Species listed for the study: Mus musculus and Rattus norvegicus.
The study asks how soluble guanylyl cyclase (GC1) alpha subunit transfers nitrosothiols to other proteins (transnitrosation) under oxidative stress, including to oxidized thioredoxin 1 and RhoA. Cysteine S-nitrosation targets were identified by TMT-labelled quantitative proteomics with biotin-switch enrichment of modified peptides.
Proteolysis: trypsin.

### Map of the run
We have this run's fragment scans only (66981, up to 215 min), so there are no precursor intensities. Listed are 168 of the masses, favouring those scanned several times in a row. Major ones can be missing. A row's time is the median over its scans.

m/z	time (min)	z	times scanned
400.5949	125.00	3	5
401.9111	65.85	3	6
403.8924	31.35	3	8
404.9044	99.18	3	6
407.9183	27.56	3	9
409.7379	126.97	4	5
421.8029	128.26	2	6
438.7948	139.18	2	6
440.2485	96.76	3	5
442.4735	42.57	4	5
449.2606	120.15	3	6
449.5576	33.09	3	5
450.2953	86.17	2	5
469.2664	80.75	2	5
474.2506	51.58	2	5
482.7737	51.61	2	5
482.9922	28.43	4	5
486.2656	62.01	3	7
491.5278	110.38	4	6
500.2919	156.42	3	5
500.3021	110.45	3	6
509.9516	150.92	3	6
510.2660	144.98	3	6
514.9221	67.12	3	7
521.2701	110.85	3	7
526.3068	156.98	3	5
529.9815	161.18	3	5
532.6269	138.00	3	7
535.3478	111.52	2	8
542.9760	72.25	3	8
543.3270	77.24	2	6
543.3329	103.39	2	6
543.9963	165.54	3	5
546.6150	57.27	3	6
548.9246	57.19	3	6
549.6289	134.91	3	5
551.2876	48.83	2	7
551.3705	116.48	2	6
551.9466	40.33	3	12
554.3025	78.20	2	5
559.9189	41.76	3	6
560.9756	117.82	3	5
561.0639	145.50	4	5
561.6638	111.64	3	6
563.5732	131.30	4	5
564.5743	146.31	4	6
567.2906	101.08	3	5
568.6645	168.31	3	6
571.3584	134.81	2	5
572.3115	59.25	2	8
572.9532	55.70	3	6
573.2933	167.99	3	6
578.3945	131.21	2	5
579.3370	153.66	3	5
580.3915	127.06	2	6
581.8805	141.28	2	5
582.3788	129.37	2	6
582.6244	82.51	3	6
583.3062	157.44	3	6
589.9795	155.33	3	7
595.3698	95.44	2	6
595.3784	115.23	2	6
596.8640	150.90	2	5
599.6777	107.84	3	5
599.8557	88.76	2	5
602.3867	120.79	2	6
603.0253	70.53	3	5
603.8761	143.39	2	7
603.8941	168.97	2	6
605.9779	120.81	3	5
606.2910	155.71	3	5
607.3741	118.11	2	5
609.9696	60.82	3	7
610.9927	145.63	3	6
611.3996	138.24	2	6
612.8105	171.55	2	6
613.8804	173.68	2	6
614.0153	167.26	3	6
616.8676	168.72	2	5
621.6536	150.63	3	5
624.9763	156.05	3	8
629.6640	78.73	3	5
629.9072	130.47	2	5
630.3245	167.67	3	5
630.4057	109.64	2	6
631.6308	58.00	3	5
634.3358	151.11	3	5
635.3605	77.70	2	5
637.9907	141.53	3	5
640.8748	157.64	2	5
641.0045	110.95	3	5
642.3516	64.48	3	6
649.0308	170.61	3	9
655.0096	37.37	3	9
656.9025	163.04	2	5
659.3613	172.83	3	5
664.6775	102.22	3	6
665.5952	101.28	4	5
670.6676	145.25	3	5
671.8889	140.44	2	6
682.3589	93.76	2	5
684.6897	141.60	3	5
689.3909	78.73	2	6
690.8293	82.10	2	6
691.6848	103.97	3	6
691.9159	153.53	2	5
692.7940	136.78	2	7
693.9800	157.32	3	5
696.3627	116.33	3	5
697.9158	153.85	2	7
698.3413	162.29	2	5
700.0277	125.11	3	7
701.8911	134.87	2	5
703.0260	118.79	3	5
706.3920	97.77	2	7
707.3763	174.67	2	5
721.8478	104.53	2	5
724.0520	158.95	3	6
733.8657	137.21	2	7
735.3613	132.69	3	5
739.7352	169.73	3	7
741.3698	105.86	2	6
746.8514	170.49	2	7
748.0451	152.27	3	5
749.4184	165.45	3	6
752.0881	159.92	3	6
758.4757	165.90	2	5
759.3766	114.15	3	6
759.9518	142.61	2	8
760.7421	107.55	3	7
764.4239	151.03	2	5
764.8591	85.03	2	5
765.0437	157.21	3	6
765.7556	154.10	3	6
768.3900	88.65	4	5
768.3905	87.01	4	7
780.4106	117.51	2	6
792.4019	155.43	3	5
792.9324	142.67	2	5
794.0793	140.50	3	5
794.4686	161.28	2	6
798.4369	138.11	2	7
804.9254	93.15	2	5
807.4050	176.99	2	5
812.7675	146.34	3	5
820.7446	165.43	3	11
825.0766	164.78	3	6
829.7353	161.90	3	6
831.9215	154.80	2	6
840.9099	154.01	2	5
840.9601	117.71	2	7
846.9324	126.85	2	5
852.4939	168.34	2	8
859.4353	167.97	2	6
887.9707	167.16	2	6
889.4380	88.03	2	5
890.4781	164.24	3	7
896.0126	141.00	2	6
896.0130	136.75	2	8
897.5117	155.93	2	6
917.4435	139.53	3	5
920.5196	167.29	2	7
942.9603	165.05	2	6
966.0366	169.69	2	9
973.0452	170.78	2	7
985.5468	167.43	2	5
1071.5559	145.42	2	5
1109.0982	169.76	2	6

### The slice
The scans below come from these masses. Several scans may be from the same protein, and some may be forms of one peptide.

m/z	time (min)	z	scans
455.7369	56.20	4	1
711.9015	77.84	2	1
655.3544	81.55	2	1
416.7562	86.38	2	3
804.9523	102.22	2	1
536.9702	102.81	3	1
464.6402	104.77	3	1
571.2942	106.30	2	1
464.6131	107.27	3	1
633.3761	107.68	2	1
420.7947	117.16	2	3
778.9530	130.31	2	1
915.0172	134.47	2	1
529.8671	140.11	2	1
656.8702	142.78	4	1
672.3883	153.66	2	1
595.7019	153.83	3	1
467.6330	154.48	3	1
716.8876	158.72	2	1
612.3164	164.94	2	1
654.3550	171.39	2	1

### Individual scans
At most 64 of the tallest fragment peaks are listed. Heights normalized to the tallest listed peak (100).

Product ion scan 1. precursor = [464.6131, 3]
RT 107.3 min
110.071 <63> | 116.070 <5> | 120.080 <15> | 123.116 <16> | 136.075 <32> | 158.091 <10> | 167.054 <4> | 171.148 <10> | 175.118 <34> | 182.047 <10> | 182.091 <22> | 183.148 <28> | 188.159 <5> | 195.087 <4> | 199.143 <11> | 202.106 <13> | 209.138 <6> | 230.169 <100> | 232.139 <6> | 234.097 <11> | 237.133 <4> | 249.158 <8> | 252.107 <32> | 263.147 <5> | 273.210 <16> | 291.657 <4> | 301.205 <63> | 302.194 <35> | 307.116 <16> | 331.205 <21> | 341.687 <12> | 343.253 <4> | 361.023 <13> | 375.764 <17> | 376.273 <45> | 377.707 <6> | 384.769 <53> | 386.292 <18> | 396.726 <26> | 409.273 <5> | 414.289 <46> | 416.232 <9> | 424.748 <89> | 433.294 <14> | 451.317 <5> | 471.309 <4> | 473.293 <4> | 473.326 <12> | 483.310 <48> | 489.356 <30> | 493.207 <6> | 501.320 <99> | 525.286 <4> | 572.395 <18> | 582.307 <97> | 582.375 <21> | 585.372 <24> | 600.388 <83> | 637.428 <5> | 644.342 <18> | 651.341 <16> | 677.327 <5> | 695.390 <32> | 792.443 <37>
Likeliest peptide: (tmt)-AISVPLGGHVGR (0.99)
From: Epithelial discoidin domain-containing receptor 1 (Ddr1, Q63474, Rattus norvegicus)
Explained peaks:
- 230.169: cleaved tag
- 501.320: b3+
- 582.307: y6+
- 600.388: b4+
- 110.071: immonium H
- 301.205: b1+
- 483.310: b3-H2O+
- 414.289: b2+
- 792.443: y8+
- 175.118: y1+
- 695.390: y7+
- 252.107: int(GGH)
- 396.726: y8++
- 582.375: b4-H2O+
- 331.205: y3+
- 572.395: a4+
- 386.292: a2+
- 273.210: a1+
- 473.326: a3+
- 158.091: y1-NH3+
- 232.139: y2+
- 209.138: int(HV-CO)
- 263.147: y5++
- 291.657: y6++
- 195.087: int(GH)
- 237.133: int(HV)
- 525.286: y5+

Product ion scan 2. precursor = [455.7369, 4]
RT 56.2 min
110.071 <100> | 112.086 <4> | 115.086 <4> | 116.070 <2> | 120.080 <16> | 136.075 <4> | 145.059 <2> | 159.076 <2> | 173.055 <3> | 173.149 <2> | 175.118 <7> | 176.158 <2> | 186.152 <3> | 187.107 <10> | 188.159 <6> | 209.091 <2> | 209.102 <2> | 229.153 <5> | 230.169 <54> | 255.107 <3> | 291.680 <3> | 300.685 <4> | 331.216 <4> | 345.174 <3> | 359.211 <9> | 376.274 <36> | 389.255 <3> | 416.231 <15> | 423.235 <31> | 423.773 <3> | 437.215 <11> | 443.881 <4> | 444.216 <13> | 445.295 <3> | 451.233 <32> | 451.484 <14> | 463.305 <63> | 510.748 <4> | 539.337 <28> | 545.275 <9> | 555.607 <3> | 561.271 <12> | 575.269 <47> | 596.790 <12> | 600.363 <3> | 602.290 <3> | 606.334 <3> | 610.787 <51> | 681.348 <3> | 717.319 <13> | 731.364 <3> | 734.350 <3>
Likeliest peptide: not identified

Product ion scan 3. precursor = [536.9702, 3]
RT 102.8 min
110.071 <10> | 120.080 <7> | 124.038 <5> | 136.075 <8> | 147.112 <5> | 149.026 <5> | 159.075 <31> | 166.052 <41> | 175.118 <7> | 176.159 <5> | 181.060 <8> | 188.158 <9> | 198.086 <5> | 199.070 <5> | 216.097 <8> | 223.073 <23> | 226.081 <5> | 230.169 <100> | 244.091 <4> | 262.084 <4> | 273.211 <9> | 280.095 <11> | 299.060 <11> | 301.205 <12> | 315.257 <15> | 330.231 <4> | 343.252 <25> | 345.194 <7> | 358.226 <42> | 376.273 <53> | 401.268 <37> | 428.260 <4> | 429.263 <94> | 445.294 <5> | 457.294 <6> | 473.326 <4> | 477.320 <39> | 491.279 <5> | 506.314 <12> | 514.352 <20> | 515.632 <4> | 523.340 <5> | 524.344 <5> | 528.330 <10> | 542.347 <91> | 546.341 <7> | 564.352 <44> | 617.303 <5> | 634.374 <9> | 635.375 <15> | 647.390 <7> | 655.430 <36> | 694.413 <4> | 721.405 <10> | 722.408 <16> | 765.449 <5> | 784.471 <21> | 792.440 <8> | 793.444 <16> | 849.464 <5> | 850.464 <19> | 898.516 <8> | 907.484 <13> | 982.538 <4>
Likeliest peptide: (tmt)-AGAIIENM(ox)STK(tmt) (0.99)
From: Protein wntless homolog (Wls, Q6P689, Rattus norvegicus)
Explained peaks:
- 230.169: cleaved tag
- 429.263: b3+
- 542.347: b4+
- 376.273: y1+
- 564.352: y3+
- 358.226: b2+
- 477.320: y2+
- 401.268: a3+
- 655.430: b5+
- 784.471: b6+
- 514.352: a4+
- 301.205: b1+
- 273.211: a1+
- 216.097: int(EN-CO)
- 898.516: b7+
- 546.341: y3-H2O+
- 647.390: y4-CH4SO+
- 226.081: int(EN-H2O)
- 244.091: int(EN)
- 262.084: int(NM(ox))
- 330.231: a2+

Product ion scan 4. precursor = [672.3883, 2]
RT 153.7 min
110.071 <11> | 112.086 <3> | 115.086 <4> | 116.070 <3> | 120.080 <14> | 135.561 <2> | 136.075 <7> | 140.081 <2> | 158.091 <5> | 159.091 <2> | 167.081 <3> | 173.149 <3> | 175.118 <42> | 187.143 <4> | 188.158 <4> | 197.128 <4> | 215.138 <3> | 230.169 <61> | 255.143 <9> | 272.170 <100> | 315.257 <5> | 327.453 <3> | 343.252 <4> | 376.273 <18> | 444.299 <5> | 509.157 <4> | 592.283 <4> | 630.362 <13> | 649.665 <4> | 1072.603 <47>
Likeliest peptide: (tmt)-LTADLTLDPR (0.98)
From: RING finger protein 39 (Rnf39, Q920M2, Rattus norvegicus)
Explained peaks:
- 272.170: y2+
- 230.169: cleaved tag
- 1072.603: b8+
- 175.118: y1+
- 630.362: b4+
- 255.143: y2-NH3+
- 158.091: y1-NH3+
- 444.299: b2+
- 315.257: a1+
- 187.143: int(LT-CO)
- 343.252: b1+
- 197.128: int(LT-H2O)
- 112.086: immonium R-NH3
- 215.138: int(LT)

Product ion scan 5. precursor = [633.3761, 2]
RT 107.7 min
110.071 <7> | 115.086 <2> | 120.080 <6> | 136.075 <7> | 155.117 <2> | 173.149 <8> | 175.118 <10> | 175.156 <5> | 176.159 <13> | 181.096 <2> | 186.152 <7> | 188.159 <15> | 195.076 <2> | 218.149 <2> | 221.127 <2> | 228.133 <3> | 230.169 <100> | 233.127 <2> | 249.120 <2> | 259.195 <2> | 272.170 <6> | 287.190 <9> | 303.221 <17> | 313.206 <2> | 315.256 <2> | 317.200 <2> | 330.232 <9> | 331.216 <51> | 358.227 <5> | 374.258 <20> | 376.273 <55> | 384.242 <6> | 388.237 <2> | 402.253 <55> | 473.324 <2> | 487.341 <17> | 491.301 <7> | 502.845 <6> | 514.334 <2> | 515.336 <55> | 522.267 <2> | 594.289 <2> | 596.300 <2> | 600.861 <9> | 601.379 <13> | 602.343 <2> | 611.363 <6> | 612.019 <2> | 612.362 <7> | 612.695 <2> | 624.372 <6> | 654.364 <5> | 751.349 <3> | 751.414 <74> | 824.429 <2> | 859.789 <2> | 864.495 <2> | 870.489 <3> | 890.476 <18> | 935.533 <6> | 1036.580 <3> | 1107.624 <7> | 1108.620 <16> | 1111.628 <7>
Likeliest peptide: (tmt)-TAIPYDK(tmt) (0.99)
From: CD302 antigen (Cd302, Q5FVR3, Rattus norvegicus)
Explained peaks:
- 230.169: cleaved tag
- 751.414: y4+
- 515.336: b3+
- 376.273: y1+
- 402.253: b2+
- 331.216: b1+
- 374.258: a2+
- 890.476: b6+
- 487.341: a3+
- 303.221: a1+
- 136.075: immonium Y
- 491.301: y2+
- 384.242: b2-H2O+
- 935.533: y6+
- 624.372: parent-H2O++
- 654.364: y3+
- 864.495: y5+

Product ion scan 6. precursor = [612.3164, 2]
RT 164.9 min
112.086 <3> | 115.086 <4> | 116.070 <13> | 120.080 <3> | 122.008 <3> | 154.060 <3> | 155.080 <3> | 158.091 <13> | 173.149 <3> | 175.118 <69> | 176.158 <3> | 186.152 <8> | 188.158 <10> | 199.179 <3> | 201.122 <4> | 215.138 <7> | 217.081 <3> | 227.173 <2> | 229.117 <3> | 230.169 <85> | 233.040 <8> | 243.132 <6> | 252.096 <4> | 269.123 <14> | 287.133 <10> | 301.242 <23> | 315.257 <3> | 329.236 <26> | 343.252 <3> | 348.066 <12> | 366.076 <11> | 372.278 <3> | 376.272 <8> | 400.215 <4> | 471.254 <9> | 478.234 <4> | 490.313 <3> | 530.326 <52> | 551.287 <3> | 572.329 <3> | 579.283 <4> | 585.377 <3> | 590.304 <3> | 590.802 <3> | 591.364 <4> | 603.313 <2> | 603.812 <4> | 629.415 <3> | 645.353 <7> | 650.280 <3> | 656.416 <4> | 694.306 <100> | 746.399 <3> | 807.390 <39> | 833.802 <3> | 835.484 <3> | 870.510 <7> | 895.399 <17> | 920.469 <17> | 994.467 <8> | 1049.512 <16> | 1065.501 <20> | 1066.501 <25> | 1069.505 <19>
Likeliest peptide: (tmt)-VC(mmts)TDLLER (0.99)
From: Zinc finger and BTB domain-containing protein 7A (Zbtb7a, Q9QZ48, Rattus norvegicus)
Explained peaks:
- 694.306: b4+
- 230.169: cleaved tag
- 175.118: y1+
- 530.326: y4+
- 807.390: b5+
- 329.236: b1+
- 301.242: a1+
- 920.469: b6+
- 895.399: y7+
- 1049.512: b7+
- 158.091: y1-NH3+
- 348.066: int(C(mmts)TD-H2O)
- 366.076: int(C(mmts)TD)
- 287.133: y2-NH3+
- 645.353: y5+
- 215.138: int(LE-CO)
- 243.132: int(LE)
- 478.234: b2+
- 400.215: y3-NH3+
- 201.122: int(DL-CO)
- 579.283: b3+
- 746.399: y6+
- 112.086: immonium R-NH3
- 199.179: int(LL-CO)
- 229.117: int(DL)
- 217.081: int(TD)
- 551.287: a3+
- 603.313: parent-H2O++
- 227.173: int(LL)

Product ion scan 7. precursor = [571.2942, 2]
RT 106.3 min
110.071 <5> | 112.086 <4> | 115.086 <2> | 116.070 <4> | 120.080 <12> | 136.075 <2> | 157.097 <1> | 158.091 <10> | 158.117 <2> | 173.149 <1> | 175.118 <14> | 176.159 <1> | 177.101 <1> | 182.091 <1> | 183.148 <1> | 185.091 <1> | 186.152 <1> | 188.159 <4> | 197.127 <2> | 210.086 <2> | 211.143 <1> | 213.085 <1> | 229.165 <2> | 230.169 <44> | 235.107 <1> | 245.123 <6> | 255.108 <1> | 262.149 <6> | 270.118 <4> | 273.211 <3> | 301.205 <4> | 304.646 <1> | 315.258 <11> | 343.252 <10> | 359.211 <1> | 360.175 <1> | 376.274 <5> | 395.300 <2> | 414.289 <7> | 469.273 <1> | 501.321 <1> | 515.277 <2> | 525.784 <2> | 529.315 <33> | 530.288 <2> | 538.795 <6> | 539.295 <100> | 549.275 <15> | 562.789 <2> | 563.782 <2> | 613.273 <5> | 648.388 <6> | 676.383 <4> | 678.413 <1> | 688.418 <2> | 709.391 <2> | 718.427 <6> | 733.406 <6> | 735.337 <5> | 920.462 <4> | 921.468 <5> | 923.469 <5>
Likeliest peptide: (tmt)-IADFGM(ox)SR (0.99)
From: Epithelial discoidin domain-containing receptor 1 (Ddr1, Q63474, Rattus norvegicus) (or a close relative)
Explained peaks:
- 539.295: parent-CH4SO++
- 230.169: cleaved tag
- 529.315: b3+
- 549.275: y5-CH4SO+
- 175.118: y1+
- 120.080: immonium F
- 315.258: a1+
- 158.091: y1-NH3+
- 343.252: b1+
- 414.289: b2+
- 245.123: y2-NH3+
- 262.149: y2+
- 648.388: a4+
- 733.406: b5+
- 613.273: y5+
- 735.337: y7-CH4SO+
- 676.383: b4+
- 112.086: immonium R-NH3
- 501.321: a3+

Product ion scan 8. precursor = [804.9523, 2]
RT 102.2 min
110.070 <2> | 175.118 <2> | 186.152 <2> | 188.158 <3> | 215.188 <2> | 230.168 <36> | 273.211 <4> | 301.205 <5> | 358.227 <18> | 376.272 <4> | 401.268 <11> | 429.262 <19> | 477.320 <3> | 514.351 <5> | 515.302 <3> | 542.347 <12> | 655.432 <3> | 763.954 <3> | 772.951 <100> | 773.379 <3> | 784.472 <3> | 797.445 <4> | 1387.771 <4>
Same neutral mass as scan 3, at another charge. The peaks in common include that scan's b1+, b2+, b3+, b4+, b5+, b6+, y1+ and y2+.
Likeliest peptide: (tmt)-AGAIIENM(ox)STK(tmt) (0.99)
From: Protein wntless homolog (Wls, Q6P689, Rattus norvegicus)
Explained peaks:
- 772.951: parent-CH4SO++
- 230.168: cleaved tag
- 429.262: b3+
- 358.227: b2+
- 542.347: b4+
- 401.268: a3+
- 514.351: a4+
- 301.205: b1+
- 273.211: a1+
- 376.272: y1+
- 655.432: b5+
- 784.472: b6+
- 477.320: y2+

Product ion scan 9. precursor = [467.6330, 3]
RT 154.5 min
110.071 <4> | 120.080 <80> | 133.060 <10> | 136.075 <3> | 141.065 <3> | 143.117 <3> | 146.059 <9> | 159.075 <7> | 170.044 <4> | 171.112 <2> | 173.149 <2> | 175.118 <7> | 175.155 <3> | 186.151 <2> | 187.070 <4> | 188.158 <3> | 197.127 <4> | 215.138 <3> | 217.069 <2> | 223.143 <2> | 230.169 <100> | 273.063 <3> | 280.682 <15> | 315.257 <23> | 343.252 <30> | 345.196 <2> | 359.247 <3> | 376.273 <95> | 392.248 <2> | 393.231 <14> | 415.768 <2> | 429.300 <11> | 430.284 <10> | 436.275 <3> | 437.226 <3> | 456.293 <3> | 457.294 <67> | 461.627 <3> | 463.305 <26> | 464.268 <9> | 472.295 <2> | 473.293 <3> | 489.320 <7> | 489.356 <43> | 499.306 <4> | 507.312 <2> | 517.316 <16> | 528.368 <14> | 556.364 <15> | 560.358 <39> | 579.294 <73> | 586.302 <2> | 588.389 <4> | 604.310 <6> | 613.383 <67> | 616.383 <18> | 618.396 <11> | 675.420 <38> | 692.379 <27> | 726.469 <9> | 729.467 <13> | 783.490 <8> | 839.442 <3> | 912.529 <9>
Likeliest peptide: (tmt)-INVGIGEIK(tmt) (0.99)
From: Protein wntless homolog (Wls, Q6P689, Rattus norvegicus)
Explained peaks:
- 230.169: cleaved tag
- 376.273: y1+
- 613.383: b4+
- 457.294: b2+
- 489.356: y2+
- 675.420: y4+
- 343.252: b1+
- 315.257: a1+
- 556.364: b3+
- 528.368: a3+
- 429.300: a2+
- 618.396: y3+
- 912.529: b7+
- 726.469: b5+
- 783.490: b6+
- 159.075: int(GE-CO)
- 187.070: int(GE)
- 461.627: parent-H2O+++
- 359.247: y1-NH3+
- 143.117: int(GI-CO)
- 171.112: int(GI)

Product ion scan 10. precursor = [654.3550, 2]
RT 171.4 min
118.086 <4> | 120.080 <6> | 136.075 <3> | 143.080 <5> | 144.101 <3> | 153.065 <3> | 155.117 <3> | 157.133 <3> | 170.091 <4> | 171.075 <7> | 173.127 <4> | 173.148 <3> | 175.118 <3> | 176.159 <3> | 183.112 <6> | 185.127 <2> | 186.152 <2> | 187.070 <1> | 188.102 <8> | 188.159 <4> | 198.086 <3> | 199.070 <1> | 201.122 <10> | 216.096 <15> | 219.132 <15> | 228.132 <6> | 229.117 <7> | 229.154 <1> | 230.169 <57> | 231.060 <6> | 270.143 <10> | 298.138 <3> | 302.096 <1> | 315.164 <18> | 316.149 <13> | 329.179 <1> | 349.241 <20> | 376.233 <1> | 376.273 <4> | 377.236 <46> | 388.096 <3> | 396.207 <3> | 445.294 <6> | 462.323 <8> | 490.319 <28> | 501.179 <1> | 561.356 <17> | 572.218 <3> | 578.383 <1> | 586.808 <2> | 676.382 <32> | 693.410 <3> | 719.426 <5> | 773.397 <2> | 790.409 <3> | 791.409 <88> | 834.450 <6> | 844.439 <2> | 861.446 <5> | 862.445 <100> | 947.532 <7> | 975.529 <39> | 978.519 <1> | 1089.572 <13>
Likeliest peptide: (tmt)-FLADDALNTV (0.99)
From: Epithelial discoidin domain-containing receptor 1 (Ddr1, Q63474, Rattus norvegicus)
Explained peaks:
- 862.445: b6+
- 791.409: b5+
- 230.169: cleaved tag
- 377.236: b1+
- 975.529: b7+
- 676.382: b4+
- 490.319: b2+
- 349.241: a1+
- 315.164: y3-H2O+
- 561.356: b3+
- 219.132: y2+
- 216.096: int(NT)
- 1089.572: b8+
- 316.149: y3-NH3+
- 201.122: y2-H2O+
- 462.323: a2+
- 188.102: int(NT-CO)
- 947.532: a7+
- 834.450: a6+
- 231.060: int(DD)
- 120.080: immonium F
- 228.132: int(LN)
- 118.086: y1+
- 198.086: int(NT-H2O)
- 157.133: int(LA-CO)
- 773.397: b5-H2O+
- 844.439: b6-H2O+
- 185.127: int(LA)
- 302.096: int(ADD)
- 187.070: int(AD)
- 329.179: int(LNT)

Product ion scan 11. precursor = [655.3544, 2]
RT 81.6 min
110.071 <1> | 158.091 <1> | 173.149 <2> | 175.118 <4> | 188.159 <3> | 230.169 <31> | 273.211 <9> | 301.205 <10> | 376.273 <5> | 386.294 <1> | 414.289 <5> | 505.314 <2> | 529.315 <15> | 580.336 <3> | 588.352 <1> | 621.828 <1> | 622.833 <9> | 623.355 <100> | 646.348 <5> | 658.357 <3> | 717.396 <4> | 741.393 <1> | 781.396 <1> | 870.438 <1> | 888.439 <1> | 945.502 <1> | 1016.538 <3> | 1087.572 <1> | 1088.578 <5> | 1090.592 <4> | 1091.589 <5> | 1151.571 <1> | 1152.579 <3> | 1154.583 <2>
Likeliest peptide: (tmt)-ALDEM(ox)EK(tmt) (0.99)
From: Paraspeckle component 1 (Pspc1, Q4KLH4, Rattus norvegicus)
Explained peaks:
- 623.355: parent-CH4SO++
- 230.169: cleaved tag
- 529.315: b3+
- 301.205: b1+
- 273.211: a1+
- 376.273: y1+
- 414.289: b2+
- 646.348: parent-H2O++
- 717.396: y4-CH4SO+
- 658.357: b4+
- 505.314: y2+
- 588.352: y3-CH4SO+
- 870.438: b6-CH4SO+
- 781.396: y4+
- 386.294: a2+
- 945.502: y6-CH4SO+
- 741.393: b5-CH4SO+

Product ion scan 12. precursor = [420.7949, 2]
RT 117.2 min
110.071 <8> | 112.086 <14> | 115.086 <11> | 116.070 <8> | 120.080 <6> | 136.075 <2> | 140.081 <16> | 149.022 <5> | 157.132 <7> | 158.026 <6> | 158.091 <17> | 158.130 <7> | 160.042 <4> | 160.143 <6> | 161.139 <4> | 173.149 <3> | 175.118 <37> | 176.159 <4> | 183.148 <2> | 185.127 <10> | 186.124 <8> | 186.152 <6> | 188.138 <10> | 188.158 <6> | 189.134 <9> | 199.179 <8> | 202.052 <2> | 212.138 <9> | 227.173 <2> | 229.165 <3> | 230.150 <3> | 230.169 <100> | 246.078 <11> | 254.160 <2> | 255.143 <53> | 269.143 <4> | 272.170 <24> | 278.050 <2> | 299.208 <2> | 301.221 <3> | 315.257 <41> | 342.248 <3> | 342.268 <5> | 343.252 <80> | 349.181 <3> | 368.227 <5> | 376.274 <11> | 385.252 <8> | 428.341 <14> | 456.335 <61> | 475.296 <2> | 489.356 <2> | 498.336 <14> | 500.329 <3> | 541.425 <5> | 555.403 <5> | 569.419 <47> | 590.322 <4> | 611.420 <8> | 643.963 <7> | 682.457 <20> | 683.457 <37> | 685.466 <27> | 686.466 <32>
Likeliest peptide: unknown

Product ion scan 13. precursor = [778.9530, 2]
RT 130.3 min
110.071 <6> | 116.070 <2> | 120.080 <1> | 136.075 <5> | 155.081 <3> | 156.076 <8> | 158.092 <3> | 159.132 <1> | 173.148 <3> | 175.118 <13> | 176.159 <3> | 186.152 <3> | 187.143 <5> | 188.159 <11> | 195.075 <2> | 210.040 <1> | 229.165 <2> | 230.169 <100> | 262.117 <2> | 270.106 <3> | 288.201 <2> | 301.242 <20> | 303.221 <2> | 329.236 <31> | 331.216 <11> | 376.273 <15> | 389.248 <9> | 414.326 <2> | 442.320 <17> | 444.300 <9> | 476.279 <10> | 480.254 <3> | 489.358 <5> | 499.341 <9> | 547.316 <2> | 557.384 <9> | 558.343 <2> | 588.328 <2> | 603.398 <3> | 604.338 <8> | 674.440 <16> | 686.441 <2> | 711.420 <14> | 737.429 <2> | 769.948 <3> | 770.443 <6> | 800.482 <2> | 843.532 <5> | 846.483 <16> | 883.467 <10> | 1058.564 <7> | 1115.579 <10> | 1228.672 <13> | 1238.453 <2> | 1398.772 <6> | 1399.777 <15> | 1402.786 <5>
Likeliest peptide: (tmt)-VLGPDGDANLK(tmt) (0.99)
From: Plasma protease C1 inhibitor (Serping1, Q6P734, Rattus norvegicus)
Explained peaks:
- 230.169: cleaved tag
- 329.236: b1+
- 301.242: a1+
- 442.320: b2+
- 674.440: y4+
- 846.483: y6+
- 376.273: y1+
- 711.420: b5+
- 1228.672: y10+
- 883.467: b7+
- 1115.579: y9+
- 499.341: b3+
- 1058.564: y8+
- 770.443: parent-NH3++
- 489.358: y2+
- 603.398: y3+
- 270.106: int(GPD)
- 769.948: parent-H2O++
- 155.081: int(GP)
- 414.326: a2+

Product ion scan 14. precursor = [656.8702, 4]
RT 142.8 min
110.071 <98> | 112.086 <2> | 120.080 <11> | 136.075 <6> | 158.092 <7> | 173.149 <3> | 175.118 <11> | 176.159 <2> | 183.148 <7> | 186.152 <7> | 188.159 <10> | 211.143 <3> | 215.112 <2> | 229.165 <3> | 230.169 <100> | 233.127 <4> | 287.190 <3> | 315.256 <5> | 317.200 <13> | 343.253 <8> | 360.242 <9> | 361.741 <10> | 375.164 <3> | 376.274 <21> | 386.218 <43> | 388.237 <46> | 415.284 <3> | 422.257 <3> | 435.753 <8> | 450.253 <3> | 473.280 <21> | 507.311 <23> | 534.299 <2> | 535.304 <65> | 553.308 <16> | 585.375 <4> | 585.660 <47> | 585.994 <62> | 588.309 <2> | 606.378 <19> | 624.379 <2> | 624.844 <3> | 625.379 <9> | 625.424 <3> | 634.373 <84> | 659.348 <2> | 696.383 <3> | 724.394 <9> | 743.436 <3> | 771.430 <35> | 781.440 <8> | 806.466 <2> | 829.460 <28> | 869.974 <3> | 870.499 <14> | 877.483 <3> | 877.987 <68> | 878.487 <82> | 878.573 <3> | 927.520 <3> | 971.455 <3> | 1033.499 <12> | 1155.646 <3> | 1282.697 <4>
Likeliest peptide: (tmt)-SAFVHVPPLGK(tmt)PYNADQLGR (0.99)
From: Pyroglutamyl-peptidase 1 (Pgpep1, Q76IC5, Rattus norvegicus)
Explained peaks:
- 230.169: cleaved tag
- 110.071: immonium H
- 634.373: b4+
- 878.487: y14++ isotope
- 877.987: y14++
- 535.304: b3+
- 585.994: y14+++ isotope
- 585.660: y14+++
- 388.237: b2+
- 386.218: b5++
- 771.430: b5+
- 829.460: y13++
- 507.311: a3+
- 473.280: y4+
- 606.378: a4+
- 553.308: y13+++
- 870.499: b6+
- 317.200: b1+
- 1033.499: y9+
- 175.118: y1+
- 120.080: immonium F
- 360.242: a2+
- 724.394: y11++
- 435.753: b6++
- 158.092: y1-NH3+
- 183.148: int(PL-CO)
- 136.075: immonium Y
- 625.424: int(PLGK(tmt))
- 375.164: int(PYN)
- 743.436: a5+
- 211.143: int(PL)
- 415.284: int(GK(tmt))
- 927.520: y15++
- 588.309: y5+
- 659.348: y6+
- 112.086: immonium R-NH3
- 215.112: y2-NH3+

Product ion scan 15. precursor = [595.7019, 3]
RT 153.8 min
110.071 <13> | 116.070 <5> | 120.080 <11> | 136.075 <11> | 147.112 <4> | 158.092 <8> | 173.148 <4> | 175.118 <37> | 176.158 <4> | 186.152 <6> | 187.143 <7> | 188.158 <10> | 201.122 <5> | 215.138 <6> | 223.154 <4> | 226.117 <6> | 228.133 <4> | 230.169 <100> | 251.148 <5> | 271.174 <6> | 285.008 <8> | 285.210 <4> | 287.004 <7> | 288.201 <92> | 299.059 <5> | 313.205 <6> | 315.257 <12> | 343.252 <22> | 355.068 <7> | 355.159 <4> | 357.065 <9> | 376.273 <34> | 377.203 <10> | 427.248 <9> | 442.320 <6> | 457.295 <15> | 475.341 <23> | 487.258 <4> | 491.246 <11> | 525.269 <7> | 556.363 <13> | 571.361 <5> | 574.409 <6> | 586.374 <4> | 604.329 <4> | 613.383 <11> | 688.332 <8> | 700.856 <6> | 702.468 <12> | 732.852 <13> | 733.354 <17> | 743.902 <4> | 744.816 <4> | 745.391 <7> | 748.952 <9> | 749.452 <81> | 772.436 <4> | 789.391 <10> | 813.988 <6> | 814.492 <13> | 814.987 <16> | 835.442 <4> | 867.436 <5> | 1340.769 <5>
Relative to scan 9, this peptide measures about 384.21 Da heavier. Shared peaks include that scan's b1+, b2+, b3+ and b4+.
Likeliest peptide: (tmt)-INVGIGEIK(tmt)DIR (0.99)
From: Protein wntless homolog (Wls, Q6P689, Rattus norvegicus)
Explained peaks:
- 230.169: cleaved tag
- 288.201: y2+
- 749.452: b10++
- 175.118: y1+
- 343.252: b1+
- 457.295: b2+
- 556.363: b3+
- 315.257: a1+
- 613.383: b4+
- 158.092: y1-NH3+
- 271.174: y2-NH3+
- 586.374: int(IK(tmt)D)
- 228.133: int(GIG)

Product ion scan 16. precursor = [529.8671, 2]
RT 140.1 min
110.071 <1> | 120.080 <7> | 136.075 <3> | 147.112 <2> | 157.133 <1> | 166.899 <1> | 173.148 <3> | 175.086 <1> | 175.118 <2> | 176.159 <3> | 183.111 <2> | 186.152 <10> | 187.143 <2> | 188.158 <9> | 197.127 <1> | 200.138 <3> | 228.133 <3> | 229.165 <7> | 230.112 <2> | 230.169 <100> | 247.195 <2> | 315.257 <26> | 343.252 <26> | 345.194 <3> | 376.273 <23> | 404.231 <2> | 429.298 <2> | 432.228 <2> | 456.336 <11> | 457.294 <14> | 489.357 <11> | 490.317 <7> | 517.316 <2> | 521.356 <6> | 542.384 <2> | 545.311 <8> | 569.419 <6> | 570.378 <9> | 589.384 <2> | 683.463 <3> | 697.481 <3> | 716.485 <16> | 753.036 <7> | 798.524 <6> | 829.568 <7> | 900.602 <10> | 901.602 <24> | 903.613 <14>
Likeliest peptide: no peptide assigned

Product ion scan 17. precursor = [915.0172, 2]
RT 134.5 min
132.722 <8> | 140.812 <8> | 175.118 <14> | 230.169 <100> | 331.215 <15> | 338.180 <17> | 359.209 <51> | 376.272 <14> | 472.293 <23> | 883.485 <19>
Likeliest peptide: not identified

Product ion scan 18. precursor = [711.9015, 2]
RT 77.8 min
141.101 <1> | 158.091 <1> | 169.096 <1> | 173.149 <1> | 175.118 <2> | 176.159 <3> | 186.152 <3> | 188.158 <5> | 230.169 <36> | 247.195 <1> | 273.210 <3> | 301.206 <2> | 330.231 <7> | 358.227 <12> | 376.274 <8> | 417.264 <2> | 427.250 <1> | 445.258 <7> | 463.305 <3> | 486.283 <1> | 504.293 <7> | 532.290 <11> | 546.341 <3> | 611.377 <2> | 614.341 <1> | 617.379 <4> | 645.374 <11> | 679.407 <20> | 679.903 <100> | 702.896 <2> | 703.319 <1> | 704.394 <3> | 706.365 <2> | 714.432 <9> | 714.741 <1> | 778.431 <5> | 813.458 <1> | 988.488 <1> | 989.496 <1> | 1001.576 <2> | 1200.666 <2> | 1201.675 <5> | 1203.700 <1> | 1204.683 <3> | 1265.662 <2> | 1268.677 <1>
Likeliest peptide: (tmt)-QSSLPAM(ox)SK(tmt) (0.99)
From: Protein wntless homolog (Wls, Q6P689, Rattus norvegicus)
Explained peaks:
- 679.903: parent-CH4SO++
- 230.169: cleaved tag
- 358.227: b1+
- 645.374: b4+
- 532.290: b3+
- 714.432: y5-CH4SO+
- 376.274: y1+
- 445.258: b2+
- 330.231: a1+
- 504.293: a3+
- 778.431: y5+
- 617.379: a4+
- 463.305: y2+
- 546.341: y3-CH4SO+
- 702.896: parent-H2O++
- 417.264: a2+
- 1001.576: y8-CH4SO+
- 427.250: b2-H2O+
- 813.458: b6+

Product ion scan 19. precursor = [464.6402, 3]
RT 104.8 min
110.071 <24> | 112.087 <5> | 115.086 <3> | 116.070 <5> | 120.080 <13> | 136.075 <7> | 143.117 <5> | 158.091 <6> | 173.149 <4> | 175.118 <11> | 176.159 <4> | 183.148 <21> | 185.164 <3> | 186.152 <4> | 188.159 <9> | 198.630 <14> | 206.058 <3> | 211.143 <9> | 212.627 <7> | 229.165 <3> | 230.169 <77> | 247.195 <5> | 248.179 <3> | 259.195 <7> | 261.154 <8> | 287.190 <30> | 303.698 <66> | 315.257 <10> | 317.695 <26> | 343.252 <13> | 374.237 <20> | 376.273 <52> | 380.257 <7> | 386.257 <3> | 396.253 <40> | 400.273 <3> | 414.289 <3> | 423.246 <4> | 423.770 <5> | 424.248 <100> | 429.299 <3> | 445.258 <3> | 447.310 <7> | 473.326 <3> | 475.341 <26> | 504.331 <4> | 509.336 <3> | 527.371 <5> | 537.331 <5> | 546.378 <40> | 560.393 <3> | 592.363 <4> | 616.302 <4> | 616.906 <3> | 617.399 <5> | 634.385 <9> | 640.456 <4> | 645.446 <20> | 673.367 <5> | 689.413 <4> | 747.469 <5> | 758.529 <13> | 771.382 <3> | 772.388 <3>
Likeliest peptide: (tmt)-GHPLLVAVK(tmt) (0.99)
From: Epithelial discoidin domain-containing receptor 1 (Ddr1, Q63474, Rattus norvegicus)
Explained peaks:
- 424.248: b2+
- 230.169: cleaved tag
- 376.273: y1+
- 396.253: a2+
- 546.378: y3+
- 287.190: b1+
- 317.695: b4++
- 475.341: y2+
- 110.071: immonium H
- 183.148: int(PL-CO)
- 374.237: b5++
- 645.446: y4+
- 758.529: y5+
- 211.143: int(PL)
- 634.385: b4+
- 261.154: b3++
- 212.627: b2++
- 259.195: a1+
- 423.770: b6++
- 747.469: b5+

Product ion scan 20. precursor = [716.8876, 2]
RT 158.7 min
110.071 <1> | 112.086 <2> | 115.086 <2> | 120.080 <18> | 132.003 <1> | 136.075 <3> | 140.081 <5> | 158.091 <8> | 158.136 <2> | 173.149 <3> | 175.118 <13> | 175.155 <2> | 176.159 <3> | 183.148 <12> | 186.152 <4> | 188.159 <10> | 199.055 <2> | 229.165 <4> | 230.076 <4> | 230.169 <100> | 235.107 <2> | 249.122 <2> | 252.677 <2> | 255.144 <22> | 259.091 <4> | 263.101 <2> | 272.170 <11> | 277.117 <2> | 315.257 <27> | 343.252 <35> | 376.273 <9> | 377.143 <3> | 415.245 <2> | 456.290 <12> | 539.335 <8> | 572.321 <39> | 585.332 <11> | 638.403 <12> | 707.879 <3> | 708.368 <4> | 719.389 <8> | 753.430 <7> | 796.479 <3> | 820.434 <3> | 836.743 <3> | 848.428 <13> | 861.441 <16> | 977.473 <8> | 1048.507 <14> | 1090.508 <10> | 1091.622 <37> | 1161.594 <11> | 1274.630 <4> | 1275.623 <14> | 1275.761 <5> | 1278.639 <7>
Likeliest peptide: (tmt)-INDFEEAIPR (0.90)
From: Protein wntless homolog (Wls, Q6P689, Rattus norvegicus)
Explained peaks:
- 230.169: cleaved tag
- 572.321: b3+
- 343.252: b1+
- 315.257: a1+
- 255.144: y2-NH3+
- 120.080: immonium F
- 861.441: y7+
- 1048.507: b7+
- 175.118: y1+
- 848.428: b5+
- 456.290: y4+
- 1161.594: b8+
- 585.332: y5+
- 272.170: y2+
- 1090.508: y9+
- 977.473: b6+
- 719.389: b4+
- 158.091: y1-NH3+
- 230.076: int(ND)
- 708.368: parent-NH3++
- 259.091: int(EE)
- 377.143: int(NDF)
- 707.879: parent-H2O++
- 820.434: a5+
- 277.117: int(FE)
- 249.122: int(FE-CO)
- 263.101: int(DF)
- 235.107: int(DF-CO)
- 112.086: immonium R-NH3

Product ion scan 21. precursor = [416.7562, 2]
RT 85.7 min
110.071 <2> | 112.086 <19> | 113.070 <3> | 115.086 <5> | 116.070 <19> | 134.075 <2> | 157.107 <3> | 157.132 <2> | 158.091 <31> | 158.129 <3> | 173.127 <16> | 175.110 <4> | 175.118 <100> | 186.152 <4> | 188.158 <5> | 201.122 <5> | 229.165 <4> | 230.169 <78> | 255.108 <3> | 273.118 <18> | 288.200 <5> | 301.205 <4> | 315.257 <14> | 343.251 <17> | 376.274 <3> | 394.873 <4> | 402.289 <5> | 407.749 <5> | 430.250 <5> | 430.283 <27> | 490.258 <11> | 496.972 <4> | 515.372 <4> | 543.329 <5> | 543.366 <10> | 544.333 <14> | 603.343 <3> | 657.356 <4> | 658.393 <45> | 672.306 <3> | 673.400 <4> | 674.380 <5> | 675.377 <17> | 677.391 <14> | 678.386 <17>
Likeliest peptide: unidentified

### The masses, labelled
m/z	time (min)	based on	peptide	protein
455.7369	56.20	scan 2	unknown	-
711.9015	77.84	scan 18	(tmt)-QSSLPAM(ox)SK(tmt)	Wls
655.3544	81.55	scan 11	(tmt)-ALDEM(ox)EK(tmt)	Pspc1
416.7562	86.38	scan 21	unknown	-
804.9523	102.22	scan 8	(tmt)-AGAIIENM(ox)STK(tmt)	Wls
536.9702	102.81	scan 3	(tmt)-AGAIIENM(ox)STK(tmt)	Wls
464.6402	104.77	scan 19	(tmt)-GHPLLVAVK(tmt)	Ddr1
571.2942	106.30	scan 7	(tmt)-IADFGM(ox)SR	Ddr1 (or a close relative)
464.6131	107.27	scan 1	(tmt)-AISVPLGGHVGR	Ddr1
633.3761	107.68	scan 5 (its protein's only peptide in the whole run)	(tmt)-TAIPYDK(tmt)	Cd302 (rests on one peptide)
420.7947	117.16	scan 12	unknown	-
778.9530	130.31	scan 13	(tmt)-VLGPDGDANLK(tmt)	Serping1
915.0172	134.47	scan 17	unknown	-
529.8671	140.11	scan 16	unknown	-
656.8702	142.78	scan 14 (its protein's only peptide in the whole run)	(tmt)-SAFVHVPPLGK(tmt)PYNADQLGR	Pgpep1 (rests on one peptide)
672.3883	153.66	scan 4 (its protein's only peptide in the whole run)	(tmt)-LTADLTLDPR	Rnf39 (rests on one peptide)
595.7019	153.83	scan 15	(tmt)-INVGIGEIK(tmt)DIR	Wls
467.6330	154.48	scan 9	(tmt)-INVGIGEIK(tmt)	Wls
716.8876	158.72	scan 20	(tmt)-INDFEEAIPR	Wls
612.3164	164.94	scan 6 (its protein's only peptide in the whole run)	(tmt)-VC(mmts)TDLLER	Zbtb7a (rests on one peptide)
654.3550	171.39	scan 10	(tmt)-FLADDALNTV	Ddr1

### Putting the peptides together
- Scans 1, 7, 10 and 19: 4 peptides of Epithelial discoidin domain-containing receptor 1 (Ddr1, Q63474, Rattus norvegicus). These scans cover residues 334-345, 644-652, 779-786 and 901-910 of its 910 residues. 1 of the peptides could also come from a close relative.
- Scans 3, 8, 9, 15, 18 and 20: 5 peptides of Protein wntless homolog (Wls, Q6P689, Rattus norvegicus). These scans cover residues 2-12, 74-83, 209-220 and 411-419 of its 541 residues.